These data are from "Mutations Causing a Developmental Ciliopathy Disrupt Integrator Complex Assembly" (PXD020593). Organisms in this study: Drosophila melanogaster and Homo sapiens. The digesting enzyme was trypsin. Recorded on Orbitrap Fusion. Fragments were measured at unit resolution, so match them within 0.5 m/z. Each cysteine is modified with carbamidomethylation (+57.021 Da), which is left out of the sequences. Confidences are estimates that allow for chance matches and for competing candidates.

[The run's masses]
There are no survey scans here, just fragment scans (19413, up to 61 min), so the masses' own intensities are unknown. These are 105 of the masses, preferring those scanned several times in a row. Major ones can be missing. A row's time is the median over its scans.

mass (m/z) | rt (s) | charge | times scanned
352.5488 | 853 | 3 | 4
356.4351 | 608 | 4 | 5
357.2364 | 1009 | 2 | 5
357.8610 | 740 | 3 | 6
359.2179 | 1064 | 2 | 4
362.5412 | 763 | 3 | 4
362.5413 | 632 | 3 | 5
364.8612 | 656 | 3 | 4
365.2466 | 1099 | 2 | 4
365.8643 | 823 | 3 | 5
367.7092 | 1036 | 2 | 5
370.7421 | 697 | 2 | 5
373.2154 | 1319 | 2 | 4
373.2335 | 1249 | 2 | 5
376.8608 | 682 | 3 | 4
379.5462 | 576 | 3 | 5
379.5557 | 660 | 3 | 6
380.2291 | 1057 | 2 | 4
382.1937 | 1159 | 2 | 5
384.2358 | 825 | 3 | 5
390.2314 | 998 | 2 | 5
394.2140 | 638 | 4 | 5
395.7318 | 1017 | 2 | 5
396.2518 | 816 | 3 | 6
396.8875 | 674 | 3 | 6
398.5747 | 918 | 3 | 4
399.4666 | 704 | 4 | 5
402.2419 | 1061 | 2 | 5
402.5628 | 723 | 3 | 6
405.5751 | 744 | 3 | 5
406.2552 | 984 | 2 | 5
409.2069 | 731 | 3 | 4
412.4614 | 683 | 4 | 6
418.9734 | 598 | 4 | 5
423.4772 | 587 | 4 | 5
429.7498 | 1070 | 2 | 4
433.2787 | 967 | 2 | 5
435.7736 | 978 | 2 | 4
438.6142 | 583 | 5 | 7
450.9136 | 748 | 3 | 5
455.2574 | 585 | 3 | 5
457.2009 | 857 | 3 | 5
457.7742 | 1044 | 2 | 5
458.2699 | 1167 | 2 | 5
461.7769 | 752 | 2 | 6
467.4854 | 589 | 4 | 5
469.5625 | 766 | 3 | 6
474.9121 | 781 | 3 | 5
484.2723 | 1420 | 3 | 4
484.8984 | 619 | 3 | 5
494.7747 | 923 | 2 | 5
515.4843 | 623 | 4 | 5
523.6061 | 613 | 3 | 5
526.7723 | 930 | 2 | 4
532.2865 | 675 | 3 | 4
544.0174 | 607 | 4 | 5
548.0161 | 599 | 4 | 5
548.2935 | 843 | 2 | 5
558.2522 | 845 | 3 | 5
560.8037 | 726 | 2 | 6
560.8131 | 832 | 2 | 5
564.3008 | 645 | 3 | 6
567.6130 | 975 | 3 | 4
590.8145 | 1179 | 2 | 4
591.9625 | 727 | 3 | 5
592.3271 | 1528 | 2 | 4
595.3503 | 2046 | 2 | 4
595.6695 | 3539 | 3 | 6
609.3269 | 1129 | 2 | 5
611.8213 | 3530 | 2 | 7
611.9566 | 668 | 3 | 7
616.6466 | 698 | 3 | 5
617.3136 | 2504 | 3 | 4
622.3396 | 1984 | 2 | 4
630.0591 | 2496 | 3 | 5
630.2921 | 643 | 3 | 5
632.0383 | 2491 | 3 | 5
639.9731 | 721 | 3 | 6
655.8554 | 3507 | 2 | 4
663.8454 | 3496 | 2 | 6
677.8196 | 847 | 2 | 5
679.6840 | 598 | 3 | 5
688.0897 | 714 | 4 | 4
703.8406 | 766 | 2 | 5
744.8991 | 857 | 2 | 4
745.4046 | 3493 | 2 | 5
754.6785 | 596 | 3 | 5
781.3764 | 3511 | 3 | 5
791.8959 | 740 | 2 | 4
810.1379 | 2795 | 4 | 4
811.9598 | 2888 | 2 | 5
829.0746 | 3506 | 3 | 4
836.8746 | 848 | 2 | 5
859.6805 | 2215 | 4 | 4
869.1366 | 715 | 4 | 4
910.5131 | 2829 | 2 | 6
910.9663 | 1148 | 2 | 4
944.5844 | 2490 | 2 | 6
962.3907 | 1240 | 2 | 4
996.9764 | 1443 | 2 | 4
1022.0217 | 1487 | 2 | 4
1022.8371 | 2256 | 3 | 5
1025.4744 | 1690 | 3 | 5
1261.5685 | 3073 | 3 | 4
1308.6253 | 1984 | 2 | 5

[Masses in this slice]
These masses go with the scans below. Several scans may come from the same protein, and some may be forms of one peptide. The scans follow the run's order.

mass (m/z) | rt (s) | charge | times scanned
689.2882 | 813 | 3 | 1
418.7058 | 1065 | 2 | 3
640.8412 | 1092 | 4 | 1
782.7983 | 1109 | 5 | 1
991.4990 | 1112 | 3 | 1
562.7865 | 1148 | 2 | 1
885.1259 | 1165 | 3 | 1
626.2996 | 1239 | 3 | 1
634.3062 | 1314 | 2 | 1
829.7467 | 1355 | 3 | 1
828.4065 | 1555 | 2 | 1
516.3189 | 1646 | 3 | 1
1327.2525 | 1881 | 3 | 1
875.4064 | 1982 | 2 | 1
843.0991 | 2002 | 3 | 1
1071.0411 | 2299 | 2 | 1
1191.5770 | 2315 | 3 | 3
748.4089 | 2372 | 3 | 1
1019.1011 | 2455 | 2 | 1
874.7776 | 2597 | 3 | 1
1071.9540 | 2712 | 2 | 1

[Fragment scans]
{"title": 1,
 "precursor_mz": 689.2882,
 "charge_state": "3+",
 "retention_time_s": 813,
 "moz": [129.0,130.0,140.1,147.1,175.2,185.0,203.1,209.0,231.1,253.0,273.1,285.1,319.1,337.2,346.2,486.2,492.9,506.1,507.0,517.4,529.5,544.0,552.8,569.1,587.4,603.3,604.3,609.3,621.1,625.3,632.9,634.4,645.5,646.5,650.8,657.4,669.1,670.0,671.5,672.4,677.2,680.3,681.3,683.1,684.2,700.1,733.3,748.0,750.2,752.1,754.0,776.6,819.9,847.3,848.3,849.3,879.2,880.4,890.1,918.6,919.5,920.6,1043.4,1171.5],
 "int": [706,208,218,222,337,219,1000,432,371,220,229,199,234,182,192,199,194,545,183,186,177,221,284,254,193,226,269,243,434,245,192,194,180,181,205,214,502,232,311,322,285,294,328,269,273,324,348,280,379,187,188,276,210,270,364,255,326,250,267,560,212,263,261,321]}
Assignment: TEGQFHVTTGEEEDCGNR - 99%
From: Anillin (scra, Q9V4P1)
Annotated peaks:
| m/z | ion |
|---|---|
| 175.2 | y1 |
| 346.2 | y3 |
| 506.1 | y4 |
| 621.1 | y5 |
| 750.2 | y6 |
| 879.2 | y7 |
| 634.4 | y11(2+) |
| 684.2 | y12(2+) |
| 752.1 | y13(2+) |
| 890.1 | y15(2+) |
| 918.6 | y16(2+) |
| 231.1 | b2 |
| 700.1 | b6 |
| 203.1 | a2 |
| 507.0 | y4 iso1 |

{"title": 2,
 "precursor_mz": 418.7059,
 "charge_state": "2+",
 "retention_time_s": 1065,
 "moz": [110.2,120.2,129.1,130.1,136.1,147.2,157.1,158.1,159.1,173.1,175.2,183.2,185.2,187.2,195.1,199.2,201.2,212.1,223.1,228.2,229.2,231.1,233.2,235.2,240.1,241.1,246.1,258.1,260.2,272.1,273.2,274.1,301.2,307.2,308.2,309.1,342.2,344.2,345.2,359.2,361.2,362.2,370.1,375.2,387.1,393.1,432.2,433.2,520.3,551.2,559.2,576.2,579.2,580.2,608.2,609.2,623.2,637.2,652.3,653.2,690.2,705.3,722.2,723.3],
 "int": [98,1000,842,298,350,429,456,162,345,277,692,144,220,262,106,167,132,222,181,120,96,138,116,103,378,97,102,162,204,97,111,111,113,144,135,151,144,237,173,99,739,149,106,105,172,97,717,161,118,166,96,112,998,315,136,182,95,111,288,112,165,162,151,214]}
Assignment: unknown

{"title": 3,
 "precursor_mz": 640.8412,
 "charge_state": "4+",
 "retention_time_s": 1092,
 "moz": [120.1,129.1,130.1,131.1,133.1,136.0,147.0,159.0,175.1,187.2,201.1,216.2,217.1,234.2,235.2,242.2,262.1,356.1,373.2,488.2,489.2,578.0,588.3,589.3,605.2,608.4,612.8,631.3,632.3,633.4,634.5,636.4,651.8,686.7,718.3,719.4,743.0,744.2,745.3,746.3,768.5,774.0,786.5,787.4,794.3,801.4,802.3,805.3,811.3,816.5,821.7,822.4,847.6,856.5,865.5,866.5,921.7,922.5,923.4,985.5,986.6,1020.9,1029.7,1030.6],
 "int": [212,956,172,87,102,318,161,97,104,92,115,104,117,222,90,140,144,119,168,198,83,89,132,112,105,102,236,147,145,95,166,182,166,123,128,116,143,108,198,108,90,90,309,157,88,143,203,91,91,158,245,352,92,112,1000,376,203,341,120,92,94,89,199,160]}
Assignment: QQFGGLEATGILDEATLALMKTPR - 98%
From: Matrix metalloproteinase-17 (MMP17, Q9ULZ9, Homo sapiens)
Annotated peaks:
| m/z | ion |
|---|---|
| 175.1 | y1 |
| 373.2 | y3 |
| 745.3 | y6 |
| 816.5 | y7 |
| 786.5 | y14(2+) |
| 865.5 | y16(2+) |
| 129.1 | b2(2+) |
| 631.3 | b6 |
| 608.4 | b12(2+) |
| 356.1 | y3-NH3 |
| 636.4 | precursor-H2O(4+) |
| 120.1 | immonium F |
| 746.3 | y6 iso1 |

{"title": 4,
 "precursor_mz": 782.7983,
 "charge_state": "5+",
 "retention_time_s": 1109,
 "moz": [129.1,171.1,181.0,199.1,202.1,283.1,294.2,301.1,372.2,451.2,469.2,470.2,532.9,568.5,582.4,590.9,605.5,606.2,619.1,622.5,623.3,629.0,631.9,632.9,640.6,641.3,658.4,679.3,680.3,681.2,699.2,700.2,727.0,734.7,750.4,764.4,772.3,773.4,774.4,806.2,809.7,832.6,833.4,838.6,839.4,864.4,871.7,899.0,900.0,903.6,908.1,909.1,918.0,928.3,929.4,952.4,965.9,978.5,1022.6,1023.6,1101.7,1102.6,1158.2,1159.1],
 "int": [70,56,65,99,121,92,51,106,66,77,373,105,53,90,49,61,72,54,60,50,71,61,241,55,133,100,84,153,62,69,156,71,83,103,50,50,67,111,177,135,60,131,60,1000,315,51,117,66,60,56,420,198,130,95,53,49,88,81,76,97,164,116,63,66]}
Assignment: NSVVGHIGSTSGTTVPTLGSQDPHQHHLNSNAPLPPGAK - 98%
From: WW domain-containing adapter protein with coiled-coil homolog (wcy, Q9VX88)
Annotated peaks:
| m/z | ion |
|---|---|
| 372.2 | y4 |
| 469.2 | y5 |
| 582.4 | y6 |
| 679.3 | y7 |
| 750.4 | y8 |
| 864.4 | y9 |
| 658.4 | y13(2+) |
| 727.0 | y14(2+) |
| 908.1 | y17(2+) |
| 1101.7 | y21(2+) |
| 734.7 | y21(3+) |
| 1158.2 | y22(2+) |
| 806.2 | y23(3+) |
| 838.6 | y24(3+) |
| 871.7 | y25(3+) |
| 202.1 | b2 |
| 301.1 | b3 |
| 764.4 | b8 |
| 952.4 | b10 |
| 699.2 | b15(2+) |
| 129.1 | y1-H2O |
| 451.2 | y5-H2O |
| 283.1 | b3-H2O |
| 918.0 | b20-H2O(2+) |
| 470.2 | y5 iso1 |
| 680.3 | y7 iso1 |

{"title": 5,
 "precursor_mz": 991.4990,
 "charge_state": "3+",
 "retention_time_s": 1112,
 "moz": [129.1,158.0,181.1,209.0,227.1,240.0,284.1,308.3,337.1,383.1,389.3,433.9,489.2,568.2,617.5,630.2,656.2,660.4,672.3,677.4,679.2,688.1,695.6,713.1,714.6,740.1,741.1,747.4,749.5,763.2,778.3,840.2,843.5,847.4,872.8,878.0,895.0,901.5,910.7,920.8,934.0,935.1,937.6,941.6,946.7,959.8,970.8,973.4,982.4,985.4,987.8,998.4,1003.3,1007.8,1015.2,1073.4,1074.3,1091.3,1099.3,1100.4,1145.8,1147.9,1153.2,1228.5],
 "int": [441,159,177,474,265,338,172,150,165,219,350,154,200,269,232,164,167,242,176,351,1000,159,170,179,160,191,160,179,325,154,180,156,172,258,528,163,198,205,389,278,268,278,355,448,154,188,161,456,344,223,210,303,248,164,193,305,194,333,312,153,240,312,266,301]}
Assignment: HAGATLQPEGEPEAEKVETPSTGPAVIEK - 90%
From: Peptidyl-prolyl cis-trans isomerase E (cyp33, Q9V3G3)
Annotated peaks:
| m/z | ion |
|---|---|
| 389.3 | y3 |
| 656.2 | y6 |
| 901.5 | y9 |
| 998.4 | y10 |
| 1228.5 | y12 |
| 941.6 | y18(2+) |
| 1147.9 | y22(2+) |
| 209.0 | b2 |
| 337.1 | b4 |
| 679.2 | b7 |
| 1091.3 | b11 |
| 872.8 | b17(2+) |
| 937.6 | b18(2+) |
| 987.8 | b19(2+) |
| 1073.4 | b11-H2O |
| 1099.3 | y21(2+) or y11 |
| 985.4 | precursor-H2O(3+) |

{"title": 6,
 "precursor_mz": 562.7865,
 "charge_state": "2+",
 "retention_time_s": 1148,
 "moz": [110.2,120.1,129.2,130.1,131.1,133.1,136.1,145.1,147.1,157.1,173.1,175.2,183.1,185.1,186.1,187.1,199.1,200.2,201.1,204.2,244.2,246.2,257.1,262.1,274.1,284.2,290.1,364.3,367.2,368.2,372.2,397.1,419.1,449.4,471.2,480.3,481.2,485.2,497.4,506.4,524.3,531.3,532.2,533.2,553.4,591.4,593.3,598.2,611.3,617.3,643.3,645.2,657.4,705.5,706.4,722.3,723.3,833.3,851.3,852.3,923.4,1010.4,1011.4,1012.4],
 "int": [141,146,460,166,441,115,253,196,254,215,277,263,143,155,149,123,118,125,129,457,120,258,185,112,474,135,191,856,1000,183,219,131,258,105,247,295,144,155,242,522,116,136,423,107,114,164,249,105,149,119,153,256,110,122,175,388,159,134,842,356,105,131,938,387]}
Assignment: ICEELIYGK - 99%
From: Transforming acidic coiled-coil protein, isoform K (tacc, A0A0B4JD97)
Annotated peaks:
| m/z | ion |
|---|---|
| 147.1 | y1 |
| 204.2 | y2 |
| 367.2 | y3 |
| 480.3 | y4 |
| 593.3 | y5 |
| 722.3 | y6 |
| 851.3 | y7 |
| 1011.4 | y8 |
| 506.4 | y8(2+) |
| 274.1 | b2 |
| 532.2 | b4 |
| 645.2 | b5 |
| 129.2 | y1-H2O |
| 246.2 | a2 |
| 136.1 | immonium Y |
| 368.2 | y3 iso1 |
| 533.2 | b4 iso1 |
| 723.3 | y6 iso1 |
| 852.3 | y7 iso1 |
| 1012.4 | y8 iso1 |

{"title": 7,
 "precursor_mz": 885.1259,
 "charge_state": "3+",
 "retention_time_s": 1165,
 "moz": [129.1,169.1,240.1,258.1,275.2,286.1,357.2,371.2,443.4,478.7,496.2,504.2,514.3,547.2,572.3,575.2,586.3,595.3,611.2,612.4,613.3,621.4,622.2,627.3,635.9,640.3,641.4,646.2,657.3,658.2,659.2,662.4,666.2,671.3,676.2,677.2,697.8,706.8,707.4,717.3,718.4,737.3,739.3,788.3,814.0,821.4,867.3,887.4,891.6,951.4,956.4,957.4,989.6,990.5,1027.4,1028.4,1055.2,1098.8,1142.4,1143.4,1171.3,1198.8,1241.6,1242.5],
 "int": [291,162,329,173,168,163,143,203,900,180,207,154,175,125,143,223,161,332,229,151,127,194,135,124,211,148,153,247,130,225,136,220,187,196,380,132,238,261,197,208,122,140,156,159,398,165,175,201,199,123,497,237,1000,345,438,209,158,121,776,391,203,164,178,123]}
Assignment: not identified

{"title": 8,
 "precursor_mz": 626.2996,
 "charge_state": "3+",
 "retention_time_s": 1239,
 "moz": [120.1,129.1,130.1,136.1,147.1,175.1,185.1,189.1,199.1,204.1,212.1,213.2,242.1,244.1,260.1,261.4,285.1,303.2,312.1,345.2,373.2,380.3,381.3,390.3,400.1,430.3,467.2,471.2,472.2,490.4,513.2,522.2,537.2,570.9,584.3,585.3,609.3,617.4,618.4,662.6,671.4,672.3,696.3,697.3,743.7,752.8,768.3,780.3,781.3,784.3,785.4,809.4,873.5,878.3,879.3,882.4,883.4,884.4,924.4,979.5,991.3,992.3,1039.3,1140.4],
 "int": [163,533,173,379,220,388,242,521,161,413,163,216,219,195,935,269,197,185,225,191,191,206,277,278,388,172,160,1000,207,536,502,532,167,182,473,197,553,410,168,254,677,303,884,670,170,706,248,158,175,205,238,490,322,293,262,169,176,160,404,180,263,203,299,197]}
Assignment: MGALYSNTDDLSSPIHR - 99%
From: Anillin (scra, Q9V4P1)
Annotated peaks:
| m/z | ion |
|---|---|
| 175.1 | y1 |
| 312.1 | y2 |
| 213.2 | y3(2+) |
| 522.2 | y4 |
| 609.3 | y5 |
| 696.3 | y6 |
| 809.4 | y7 |
| 924.4 | y8 |
| 1039.3 | y9 |
| 1140.4 | y10 |
| 570.9 | y10(2+) |
| 671.4 | y12(2+) |
| 752.8 | y13(2+) |
| 873.5 | y16(2+) |
| 189.1 | b2 |
| 260.1 | b3 |
| 373.2 | b4 |
| 242.1 | b3-H2O |
| 345.2 | a4 |
| 136.1 | immonium Y |

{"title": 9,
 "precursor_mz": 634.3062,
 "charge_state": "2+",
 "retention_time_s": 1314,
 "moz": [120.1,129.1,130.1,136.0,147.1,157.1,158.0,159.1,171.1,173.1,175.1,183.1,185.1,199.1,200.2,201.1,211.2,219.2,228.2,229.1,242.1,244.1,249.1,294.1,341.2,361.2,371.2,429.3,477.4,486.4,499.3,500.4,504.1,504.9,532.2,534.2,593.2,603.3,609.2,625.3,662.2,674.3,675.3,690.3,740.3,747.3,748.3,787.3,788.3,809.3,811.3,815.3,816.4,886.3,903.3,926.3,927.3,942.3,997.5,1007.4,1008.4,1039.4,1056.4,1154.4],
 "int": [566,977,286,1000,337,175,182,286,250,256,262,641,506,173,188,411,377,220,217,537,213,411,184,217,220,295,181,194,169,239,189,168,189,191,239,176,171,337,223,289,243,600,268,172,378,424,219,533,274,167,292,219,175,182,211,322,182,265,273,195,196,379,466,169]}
Assignment: LDLDADTYVDK - 99%
From: RNA helicase (Mtr4, Q9Y134)
Annotated peaks:
| m/z | ion |
|---|---|
| 147.1 | y1 |
| 361.2 | y3 |
| 740.3 | y6 |
| 811.3 | y7 |
| 926.3 | y8 |
| 1039.4 | y9 |
| 1154.4 | y10 |
| 229.1 | b2 |
| 129.1 | y1-H2O |
| 201.1 | a2 |
| 429.3 | a4 |
| 136.0 | immonium Y |
| 927.3 | y8 iso1 |

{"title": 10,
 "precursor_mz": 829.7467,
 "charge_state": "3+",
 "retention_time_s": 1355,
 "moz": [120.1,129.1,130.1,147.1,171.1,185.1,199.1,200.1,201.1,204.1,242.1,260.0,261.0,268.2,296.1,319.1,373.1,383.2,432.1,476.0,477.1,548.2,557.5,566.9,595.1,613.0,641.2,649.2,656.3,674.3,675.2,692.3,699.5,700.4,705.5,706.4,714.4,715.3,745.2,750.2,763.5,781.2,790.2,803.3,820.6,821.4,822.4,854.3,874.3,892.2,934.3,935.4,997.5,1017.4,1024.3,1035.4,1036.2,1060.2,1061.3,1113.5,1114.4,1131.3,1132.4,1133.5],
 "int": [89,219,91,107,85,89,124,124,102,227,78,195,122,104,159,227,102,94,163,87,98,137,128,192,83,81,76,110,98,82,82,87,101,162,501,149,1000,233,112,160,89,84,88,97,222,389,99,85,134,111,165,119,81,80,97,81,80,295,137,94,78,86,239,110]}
Assignment: AEGSGPTYEPAPPTPTLATTASATAK - 99%
From: Nucleoporin seh1 (Nup44A, Q7K2X8)
Annotated peaks:
| m/z | ion |
|---|---|
| 147.1 | y1 |
| 319.1 | y3 |
| 477.1 | y5 |
| 548.2 | y6 |
| 649.2 | y7 |
| 750.2 | y8 |
| 821.4 | y9 |
| 934.3 | y10 |
| 1035.4 | y11 |
| 1132.4 | y12 |
| 566.9 | y12(2+) |
| 714.4 | y15(2+) |
| 892.2 | b9 |
| 1060.2 | b11 |
| 803.3 | y9-H2O |
| 1017.4 | y11-H2O |
| 705.5 | y15-H2O(2+) |
| 745.2 | b8-H2O |
| 874.3 | b9-H2O |
| 822.4 | y9 iso1 |
| 935.4 | y10 iso1 |
| 1061.3 | b11 iso1 |
| 1133.5 | y12 iso1 |

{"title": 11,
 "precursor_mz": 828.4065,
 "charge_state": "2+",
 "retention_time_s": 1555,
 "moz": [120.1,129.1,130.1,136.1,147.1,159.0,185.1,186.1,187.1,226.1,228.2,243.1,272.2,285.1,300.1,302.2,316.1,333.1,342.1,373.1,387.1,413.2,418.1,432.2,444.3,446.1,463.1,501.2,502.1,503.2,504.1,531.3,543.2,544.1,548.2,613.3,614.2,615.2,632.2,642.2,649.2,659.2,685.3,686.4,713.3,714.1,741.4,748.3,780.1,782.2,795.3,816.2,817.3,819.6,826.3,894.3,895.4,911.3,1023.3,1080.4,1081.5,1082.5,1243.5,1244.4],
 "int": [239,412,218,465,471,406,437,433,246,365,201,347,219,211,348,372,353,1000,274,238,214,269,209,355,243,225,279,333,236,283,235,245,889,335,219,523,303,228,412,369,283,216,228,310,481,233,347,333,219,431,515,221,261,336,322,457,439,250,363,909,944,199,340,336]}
Assignment: LGGGQYGEVYEAVWK - 99%
From: Tyrosine-protein kinase Abl (Abl, P00522)
Annotated peaks:
| m/z | ion |
|---|---|
| 147.1 | y1 |
| 333.1 | y2 |
| 432.2 | y3 |
| 503.2 | y4 |
| 632.2 | y5 |
| 795.3 | y6 |
| 894.3 | y7 |
| 1023.3 | y8 |
| 1080.4 | y9 |
| 1243.5 | y10 |
| 686.4 | y11(2+) |
| 228.2 | b3 |
| 285.1 | b4 |
| 413.2 | b5 |
| 548.2 | a6 |
| 819.6 | precursor-H2O(2+) |
| 136.1 | immonium Y |
| 159.0 | immonium W |
| 1244.4 | y10 iso1 |

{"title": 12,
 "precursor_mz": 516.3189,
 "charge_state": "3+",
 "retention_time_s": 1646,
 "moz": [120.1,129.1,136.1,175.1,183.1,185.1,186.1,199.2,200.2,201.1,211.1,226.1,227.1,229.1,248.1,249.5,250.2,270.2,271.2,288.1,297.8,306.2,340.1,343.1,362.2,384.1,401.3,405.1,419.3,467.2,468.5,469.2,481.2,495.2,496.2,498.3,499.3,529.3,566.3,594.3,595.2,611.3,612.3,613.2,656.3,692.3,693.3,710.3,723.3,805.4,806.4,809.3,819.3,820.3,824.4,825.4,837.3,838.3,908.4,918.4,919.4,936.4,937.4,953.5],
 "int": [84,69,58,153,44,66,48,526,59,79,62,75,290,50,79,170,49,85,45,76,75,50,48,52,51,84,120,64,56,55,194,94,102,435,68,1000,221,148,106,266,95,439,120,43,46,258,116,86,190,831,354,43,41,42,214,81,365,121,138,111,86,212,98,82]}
Assignment: RLPQVENVLPLLR - 99%
From: RNA helicase (Mtr4, Q9Y134)
Annotated peaks:
| m/z | ion |
|---|---|
| 175.1 | y1 |
| 288.1 | y2 |
| 401.3 | y3 |
| 201.1 | y3(2+) |
| 498.3 | y4 |
| 611.3 | y5 |
| 306.2 | y5(2+) |
| 710.3 | y6 |
| 824.4 | y7 |
| 953.5 | y8 |
| 495.2 | b4 |
| 248.1 | b4(2+) |
| 594.3 | b5 |
| 297.8 | b5(2+) |
| 723.3 | b6 |
| 362.2 | b6(2+) |
| 837.3 | b7 |
| 419.3 | b7(2+) |
| 936.4 | b8 |
| 384.1 | y3-NH3 |
| 481.2 | y4-NH3 |
| 820.3 | b7-NH3 |
| 918.4 | b8-H2O |
| 129.1 | a1 |
| 467.2 | a4 |
| 566.3 | a5 |
| 270.2 | b2 or y2-H2O |
| 496.2 | b4 iso1 |
| 499.3 | y4 iso1 |
| 595.2 | b5 iso1 |
| 612.3 | y5 iso1 |
| 825.4 | y7 iso1 |
| 838.3 | b7 iso1 |
| 937.4 | b8 iso1 |

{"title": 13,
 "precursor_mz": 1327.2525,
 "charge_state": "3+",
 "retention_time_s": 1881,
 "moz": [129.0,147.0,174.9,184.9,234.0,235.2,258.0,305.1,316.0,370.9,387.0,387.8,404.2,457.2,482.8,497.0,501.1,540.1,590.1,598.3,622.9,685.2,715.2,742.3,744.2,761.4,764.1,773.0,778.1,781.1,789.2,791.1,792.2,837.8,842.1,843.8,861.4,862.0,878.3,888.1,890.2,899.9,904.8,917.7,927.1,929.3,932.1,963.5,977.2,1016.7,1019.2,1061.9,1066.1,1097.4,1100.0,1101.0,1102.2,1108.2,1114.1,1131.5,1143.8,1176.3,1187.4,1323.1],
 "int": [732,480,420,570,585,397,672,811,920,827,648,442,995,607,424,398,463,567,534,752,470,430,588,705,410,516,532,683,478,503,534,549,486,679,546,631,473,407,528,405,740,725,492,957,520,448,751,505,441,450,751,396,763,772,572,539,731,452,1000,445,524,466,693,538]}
Assignment: EQQEEDEKQLDEAIEADATTEAAAESEEVEEEVASK - 90%
From: LD11307p (Dmel\CG8545, A1Z909)
Annotated peaks:
| m/z | ion |
|---|---|
| 147.0 | y1 |
| 234.0 | y2 |
| 305.1 | y3 |
| 404.2 | y4 |
| 258.0 | b2 |
| 888.1 | b7 |

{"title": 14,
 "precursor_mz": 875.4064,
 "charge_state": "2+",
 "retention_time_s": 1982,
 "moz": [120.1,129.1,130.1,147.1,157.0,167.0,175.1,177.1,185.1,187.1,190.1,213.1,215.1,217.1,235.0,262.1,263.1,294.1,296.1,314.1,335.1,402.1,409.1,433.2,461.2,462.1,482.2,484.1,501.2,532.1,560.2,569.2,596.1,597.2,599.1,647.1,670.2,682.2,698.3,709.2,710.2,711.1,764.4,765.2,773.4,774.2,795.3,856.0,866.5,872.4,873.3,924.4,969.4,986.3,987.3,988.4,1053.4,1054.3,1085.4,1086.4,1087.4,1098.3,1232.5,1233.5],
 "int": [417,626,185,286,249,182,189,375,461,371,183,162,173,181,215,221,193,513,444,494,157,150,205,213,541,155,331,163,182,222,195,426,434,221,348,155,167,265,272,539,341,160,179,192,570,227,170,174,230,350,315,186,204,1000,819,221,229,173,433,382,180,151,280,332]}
Assignment: GFPSEFVNYLNFCR - 99%
From: Discs overgrown protein kinase (dco, O76324)
Annotated peaks:
| m/z | ion |
|---|---|
| 175.1 | y1 |
| 335.1 | y2 |
| 482.2 | y3 |
| 596.1 | y4 |
| 709.2 | y5 |
| 872.4 | y6 |
| 986.3 | y7 |
| 1085.4 | y8 |
| 1232.5 | y9 |
| 773.4 | y12(2+) |
| 157.0 | y1-H2O |
| 177.1 | a2 |
| 764.4 | y12-H2O(2+) or b7 |
| 866.5 | precursor-H2O(2+) |
| 120.1 | immonium F |
| 597.2 | y4 iso1 |

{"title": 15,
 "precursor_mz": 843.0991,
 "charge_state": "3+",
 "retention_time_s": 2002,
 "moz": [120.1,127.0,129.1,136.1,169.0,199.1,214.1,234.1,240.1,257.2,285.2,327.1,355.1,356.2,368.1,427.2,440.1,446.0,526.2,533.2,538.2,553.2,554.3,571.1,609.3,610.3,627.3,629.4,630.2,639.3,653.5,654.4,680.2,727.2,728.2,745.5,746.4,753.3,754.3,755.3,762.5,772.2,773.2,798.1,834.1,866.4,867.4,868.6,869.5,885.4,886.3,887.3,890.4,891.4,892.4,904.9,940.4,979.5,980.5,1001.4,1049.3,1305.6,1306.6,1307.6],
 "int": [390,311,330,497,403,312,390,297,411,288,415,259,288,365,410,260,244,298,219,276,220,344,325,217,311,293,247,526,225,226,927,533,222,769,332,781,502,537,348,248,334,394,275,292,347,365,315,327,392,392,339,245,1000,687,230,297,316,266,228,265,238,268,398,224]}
Assignment: ILQGNLGDENTDPAAQPLFWISK - 90%
From: Serine/threonine-protein kinase polo (polo, P52304)
Annotated peaks:
| m/z | ion |
|---|---|
| 234.1 | y2 |
| 533.2 | y4 |
| 680.2 | y5 |
| 890.4 | y7 |
| 446.0 | y7(2+) |
| 629.4 | y11(2+) |
| 355.1 | b3 |
| 526.2 | b5 |
| 639.3 | b6 |
| 940.4 | b9 |
| 129.1 | y1-H2O |
| 199.1 | a2 |
| 327.1 | a3 |
| 1001.4 | y18(2+) or y8-NH3 |
| 120.1 | immonium F |
| 891.4 | y7 iso1 |

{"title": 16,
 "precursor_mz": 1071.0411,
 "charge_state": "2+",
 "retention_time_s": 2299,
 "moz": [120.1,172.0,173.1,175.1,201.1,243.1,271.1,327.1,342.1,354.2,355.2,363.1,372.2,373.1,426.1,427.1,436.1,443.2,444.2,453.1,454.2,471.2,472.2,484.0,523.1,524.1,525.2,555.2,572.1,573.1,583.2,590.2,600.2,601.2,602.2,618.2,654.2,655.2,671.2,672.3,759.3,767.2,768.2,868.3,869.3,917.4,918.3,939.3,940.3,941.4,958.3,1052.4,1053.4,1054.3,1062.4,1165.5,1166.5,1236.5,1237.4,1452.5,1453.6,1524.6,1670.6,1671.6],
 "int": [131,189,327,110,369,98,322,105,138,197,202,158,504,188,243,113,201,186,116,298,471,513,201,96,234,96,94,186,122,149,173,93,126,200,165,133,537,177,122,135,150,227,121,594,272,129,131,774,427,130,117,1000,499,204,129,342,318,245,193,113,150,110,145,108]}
Assignment: TVGNVFATDAILATIMCSTR - 99%
From: Eukaryotic translation initiation factor 3 subunit D-1 (eIF3d1, Q9VCK0)
Annotated peaks:
| m/z | ion |
|---|---|
| 175.1 | y1 |
| 363.1 | y3 |
| 523.1 | y4 |
| 654.2 | y5 |
| 767.2 | y6 |
| 868.3 | y7 |
| 939.3 | y8 |
| 1052.4 | y9 |
| 1165.5 | y10 |
| 583.2 | y10(2+) |
| 1236.5 | y11 |
| 1452.5 | y13 |
| 1670.6 | y15 |
| 201.1 | b2 |
| 372.2 | b4 |
| 471.2 | b5 |
| 618.2 | b6 |
| 354.2 | b4-H2O |
| 355.2 | b4-NH3 |
| 453.1 | b5-H2O |
| 454.2 | b5-NH3 |
| 600.2 | b6-H2O |
| 601.2 | b6-NH3 |
| 671.2 | b7-H2O |
| 672.3 | b7-NH3 |
| 958.3 | b10-H2O |
| 173.1 | a2 |
| 443.2 | a5 |
| 590.2 | a6 |
| 120.1 | immonium F |
| 472.2 | b5 iso1 |
| 524.1 | y4 iso1 |
| 655.2 | y5 iso1 |
| 768.2 | y6 iso1 |
| 869.3 | y7 iso1 |
| 940.3 | y8 iso1 |
| 1053.4 | y9 iso1 |
| 1166.5 | y10 iso1 |
| 1237.4 | y11 iso1 |
| 1671.6 | y15 iso1 |

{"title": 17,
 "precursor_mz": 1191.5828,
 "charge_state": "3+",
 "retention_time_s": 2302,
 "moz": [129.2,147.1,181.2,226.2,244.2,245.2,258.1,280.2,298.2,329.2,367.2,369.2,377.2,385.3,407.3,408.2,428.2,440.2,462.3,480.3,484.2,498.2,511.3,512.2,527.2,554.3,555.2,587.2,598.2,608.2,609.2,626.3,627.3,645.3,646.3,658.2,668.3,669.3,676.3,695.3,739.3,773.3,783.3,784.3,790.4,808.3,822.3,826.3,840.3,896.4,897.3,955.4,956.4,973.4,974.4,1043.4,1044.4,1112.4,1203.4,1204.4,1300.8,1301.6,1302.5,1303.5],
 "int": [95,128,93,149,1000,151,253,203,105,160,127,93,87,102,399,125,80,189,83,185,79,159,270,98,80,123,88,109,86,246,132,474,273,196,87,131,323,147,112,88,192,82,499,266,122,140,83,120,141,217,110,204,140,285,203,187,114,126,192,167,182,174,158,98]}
Assignment: ISLGSSIDSVSEGPLLSEGSLSEEEGDQDGQPLLK - 40%
From: Centrosome-associated protein 350 (CEP350, Q5VT06, Homo sapiens), if the peptide is right
Annotated peaks:
| m/z | ion |
|---|---|
| 147.1 | y1 |
| 598.2 | y5 |
| 658.2 | b7 |
| 773.3 | b8 |
| 822.3 | b17(2+) |
| 129.2 | y1-H2O |
| 440.2 | b5-H2O |
| 527.2 | b6-H2O |

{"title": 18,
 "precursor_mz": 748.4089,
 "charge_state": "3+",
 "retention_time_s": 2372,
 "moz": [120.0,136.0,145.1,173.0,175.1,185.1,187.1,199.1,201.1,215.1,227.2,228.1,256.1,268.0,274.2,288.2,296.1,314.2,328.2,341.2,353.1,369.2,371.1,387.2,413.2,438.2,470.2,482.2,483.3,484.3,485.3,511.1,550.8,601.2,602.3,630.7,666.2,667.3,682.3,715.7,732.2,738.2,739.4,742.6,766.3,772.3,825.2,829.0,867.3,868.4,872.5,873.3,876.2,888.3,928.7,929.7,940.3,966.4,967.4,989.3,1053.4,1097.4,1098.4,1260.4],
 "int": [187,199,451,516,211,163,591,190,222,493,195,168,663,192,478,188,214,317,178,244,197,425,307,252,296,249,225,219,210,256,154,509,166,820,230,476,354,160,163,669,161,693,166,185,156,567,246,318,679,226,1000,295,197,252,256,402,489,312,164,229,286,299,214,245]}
Assignment: TATLLSLIVAYMVEHPETVR - 90%; else TATLLSLIVAYMVEHPEVTR - 10%
From: General transcription and DNA repair factor IIH helicase subunit XPD (Xpd-RA, D3DMG9)
Annotated peaks, assuming the first:
| m/z | ion |
|---|---|
| 175.1 | y1 |
| 274.2 | y2 |
| 601.2 | y5 |
| 738.2 | y6 |
| 867.3 | y7 |
| 966.4 | y8 |
| 1097.4 | y9 |
| 1260.4 | y10 |
| 630.7 | y10(2+) |
| 666.2 | y11(2+) |
| 715.7 | y12(2+) |
| 772.3 | y13(2+) |
| 829.0 | y14(2+) |
| 872.5 | y15(2+) |
| 173.0 | b2 |
| 387.2 | b4 |
| 256.1 | y2-H2O |
| 369.2 | b4-H2O |
| 482.2 | b5-H2O |
| 682.3 | b7-H2O |
| 145.1 | a2 |
| 742.6 | precursor-H2O(3+) |
| 136.0 | immonium Y |
| 602.3 | y5 iso1 |
| 739.4 | y6 iso1 |
| 868.4 | y7 iso1 |
| 967.4 | y8 iso1 |
| 1098.4 | y9 iso1 |

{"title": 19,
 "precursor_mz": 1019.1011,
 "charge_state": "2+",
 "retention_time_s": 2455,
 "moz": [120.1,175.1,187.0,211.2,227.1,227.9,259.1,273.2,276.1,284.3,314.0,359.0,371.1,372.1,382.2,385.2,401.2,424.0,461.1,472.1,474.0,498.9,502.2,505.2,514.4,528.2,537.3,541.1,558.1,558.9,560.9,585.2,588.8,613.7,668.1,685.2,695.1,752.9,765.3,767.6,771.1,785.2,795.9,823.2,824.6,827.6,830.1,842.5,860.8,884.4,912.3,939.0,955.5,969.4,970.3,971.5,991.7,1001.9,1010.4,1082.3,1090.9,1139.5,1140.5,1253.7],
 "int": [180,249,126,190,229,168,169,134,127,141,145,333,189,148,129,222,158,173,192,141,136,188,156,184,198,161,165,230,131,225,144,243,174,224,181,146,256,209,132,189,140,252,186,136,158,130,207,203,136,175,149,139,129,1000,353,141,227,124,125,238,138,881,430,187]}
Assignment: STIVSAIILGLGGEPILLDR - 90%
From: Structural maintenance of chromosomes protein 5 (SMC5, Q7YU66)
Annotated peaks:
| m/z | ion |
|---|---|
| 175.1 | y1 |
| 912.3 | y8 |
| 969.4 | y9 |
| 1082.3 | y10 |
| 1139.5 | y11 |
| 401.2 | b4 |
| 785.2 | b8 |
| 955.5 | b10 |
| 541.1 | b6-H2O |
| 970.3 | y9 iso1 |
| 1140.5 | y11 iso1 |

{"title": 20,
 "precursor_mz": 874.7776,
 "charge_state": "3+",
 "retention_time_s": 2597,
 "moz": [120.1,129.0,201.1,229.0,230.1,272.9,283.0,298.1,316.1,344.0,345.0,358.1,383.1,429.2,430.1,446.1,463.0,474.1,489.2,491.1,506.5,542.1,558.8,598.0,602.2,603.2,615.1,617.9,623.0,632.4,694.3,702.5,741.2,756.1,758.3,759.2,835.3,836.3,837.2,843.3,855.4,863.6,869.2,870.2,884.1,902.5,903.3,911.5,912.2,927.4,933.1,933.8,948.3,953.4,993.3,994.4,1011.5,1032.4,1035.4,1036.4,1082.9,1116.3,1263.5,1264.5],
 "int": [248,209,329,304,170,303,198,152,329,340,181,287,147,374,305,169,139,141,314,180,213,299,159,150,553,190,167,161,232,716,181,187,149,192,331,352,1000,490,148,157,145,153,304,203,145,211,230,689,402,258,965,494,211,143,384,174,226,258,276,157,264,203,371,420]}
Assignment: SGQAFPGLPPYMLPMSLPMEALFK - 90%
From: Zinc finger protein 1 (zfh1, P28166)
Annotated peaks:
| m/z | ion |
|---|---|
| 835.3 | y7 |
| 948.3 | y8 |
| 1035.4 | y9 |
| 1263.5 | y11 |
| 632.4 | y11(2+) |
| 933.1 | y16(2+) |
| 272.9 | b3 |
| 344.0 | b4 |
| 491.1 | b5 |
| 758.3 | b8 |
| 855.4 | b9 |
| 129.0 | y1-H2O |
| 474.1 | b5-NH3 |
| 741.2 | b8-NH3 |
| 316.1 | a4 |
| 120.1 | immonium F |
| 836.3 | y7 iso1 |
| 1036.4 | y9 iso1 |

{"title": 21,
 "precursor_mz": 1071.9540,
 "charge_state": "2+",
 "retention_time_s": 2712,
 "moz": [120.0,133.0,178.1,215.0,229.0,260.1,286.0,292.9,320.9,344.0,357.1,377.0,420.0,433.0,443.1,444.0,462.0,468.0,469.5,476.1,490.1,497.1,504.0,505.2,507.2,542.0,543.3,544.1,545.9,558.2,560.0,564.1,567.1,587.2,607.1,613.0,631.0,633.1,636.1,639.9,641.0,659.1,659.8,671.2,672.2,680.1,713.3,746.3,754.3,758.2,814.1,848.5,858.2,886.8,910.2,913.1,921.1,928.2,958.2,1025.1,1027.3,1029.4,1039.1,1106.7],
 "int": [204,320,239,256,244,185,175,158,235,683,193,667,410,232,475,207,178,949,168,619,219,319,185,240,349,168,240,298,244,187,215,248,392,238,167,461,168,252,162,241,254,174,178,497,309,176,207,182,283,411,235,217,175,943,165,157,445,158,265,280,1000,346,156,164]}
Assignment: unidentified

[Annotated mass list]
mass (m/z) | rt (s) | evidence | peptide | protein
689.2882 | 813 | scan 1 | TEGQFHVTTGEEEDCGNR | scra
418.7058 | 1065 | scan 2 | unknown | -
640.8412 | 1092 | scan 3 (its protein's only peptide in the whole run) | QQFGGLEATGILDEATLALMKTPR | MMP17 (rests on one peptide)
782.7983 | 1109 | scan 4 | NSVVGHIGSTSGTTVPTLGSQDPHQHHLNSNAPLPPGAK | wcy
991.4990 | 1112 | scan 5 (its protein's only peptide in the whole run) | HAGATLQPEGEPEAEKVETPSTGPAVIEK | cyp33 (rests on one peptide)
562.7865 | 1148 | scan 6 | ICEELIYGK | tacc
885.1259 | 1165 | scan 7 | unknown | -
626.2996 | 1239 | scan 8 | MGALYSNTDDLSSPIHR | scra
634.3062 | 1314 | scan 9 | LDLDADTYVDK | Mtr4
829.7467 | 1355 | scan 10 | AEGSGPTYEPAPPTPTLATTASATAK | Nup44A
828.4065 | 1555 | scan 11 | LGGGQYGEVYEAVWK | Abl
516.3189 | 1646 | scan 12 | RLPQVENVLPLLR | Mtr4
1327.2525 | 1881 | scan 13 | EQQEEDEKQLDEAIEADATTEAAAESEEVEEEVASK | LD11307p (A1Z909)
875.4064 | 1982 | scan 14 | GFPSEFVNYLNFCR | dco
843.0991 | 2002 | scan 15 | ILQGNLGDENTDPAAQPLFWISK | polo
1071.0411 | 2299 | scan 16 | TVGNVFATDAILATIMCSTR | eIF3d1
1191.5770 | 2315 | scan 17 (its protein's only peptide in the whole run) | ISLGSSIDSVSEGPLLSEGSLSEEEGDQDGQPLLK (only a guess) | CEP350, if the peptide is right (rests on one peptide)
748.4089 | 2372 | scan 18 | TATLLSLIVAYMVEHPETVR | Xpd-RA
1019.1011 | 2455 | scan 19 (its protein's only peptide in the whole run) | STIVSAIILGLGGEPILLDR | SMC5 (rests on one peptide)
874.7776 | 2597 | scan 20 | SGQAFPGLPPYMLPMSLPMEALFK | zfh1
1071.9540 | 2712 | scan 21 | unknown | -

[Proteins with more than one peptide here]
- Scans 1 and 8: 2 peptides of Anillin (scra, Q9V4P1). These scans cover residues 160-194 of its 1239 residues.
- Scans 9 and 12: 2 peptides of RNA helicase (Mtr4, Q9Y134). These scans cover residues 453-465 and 964-974 of its 1055 residues.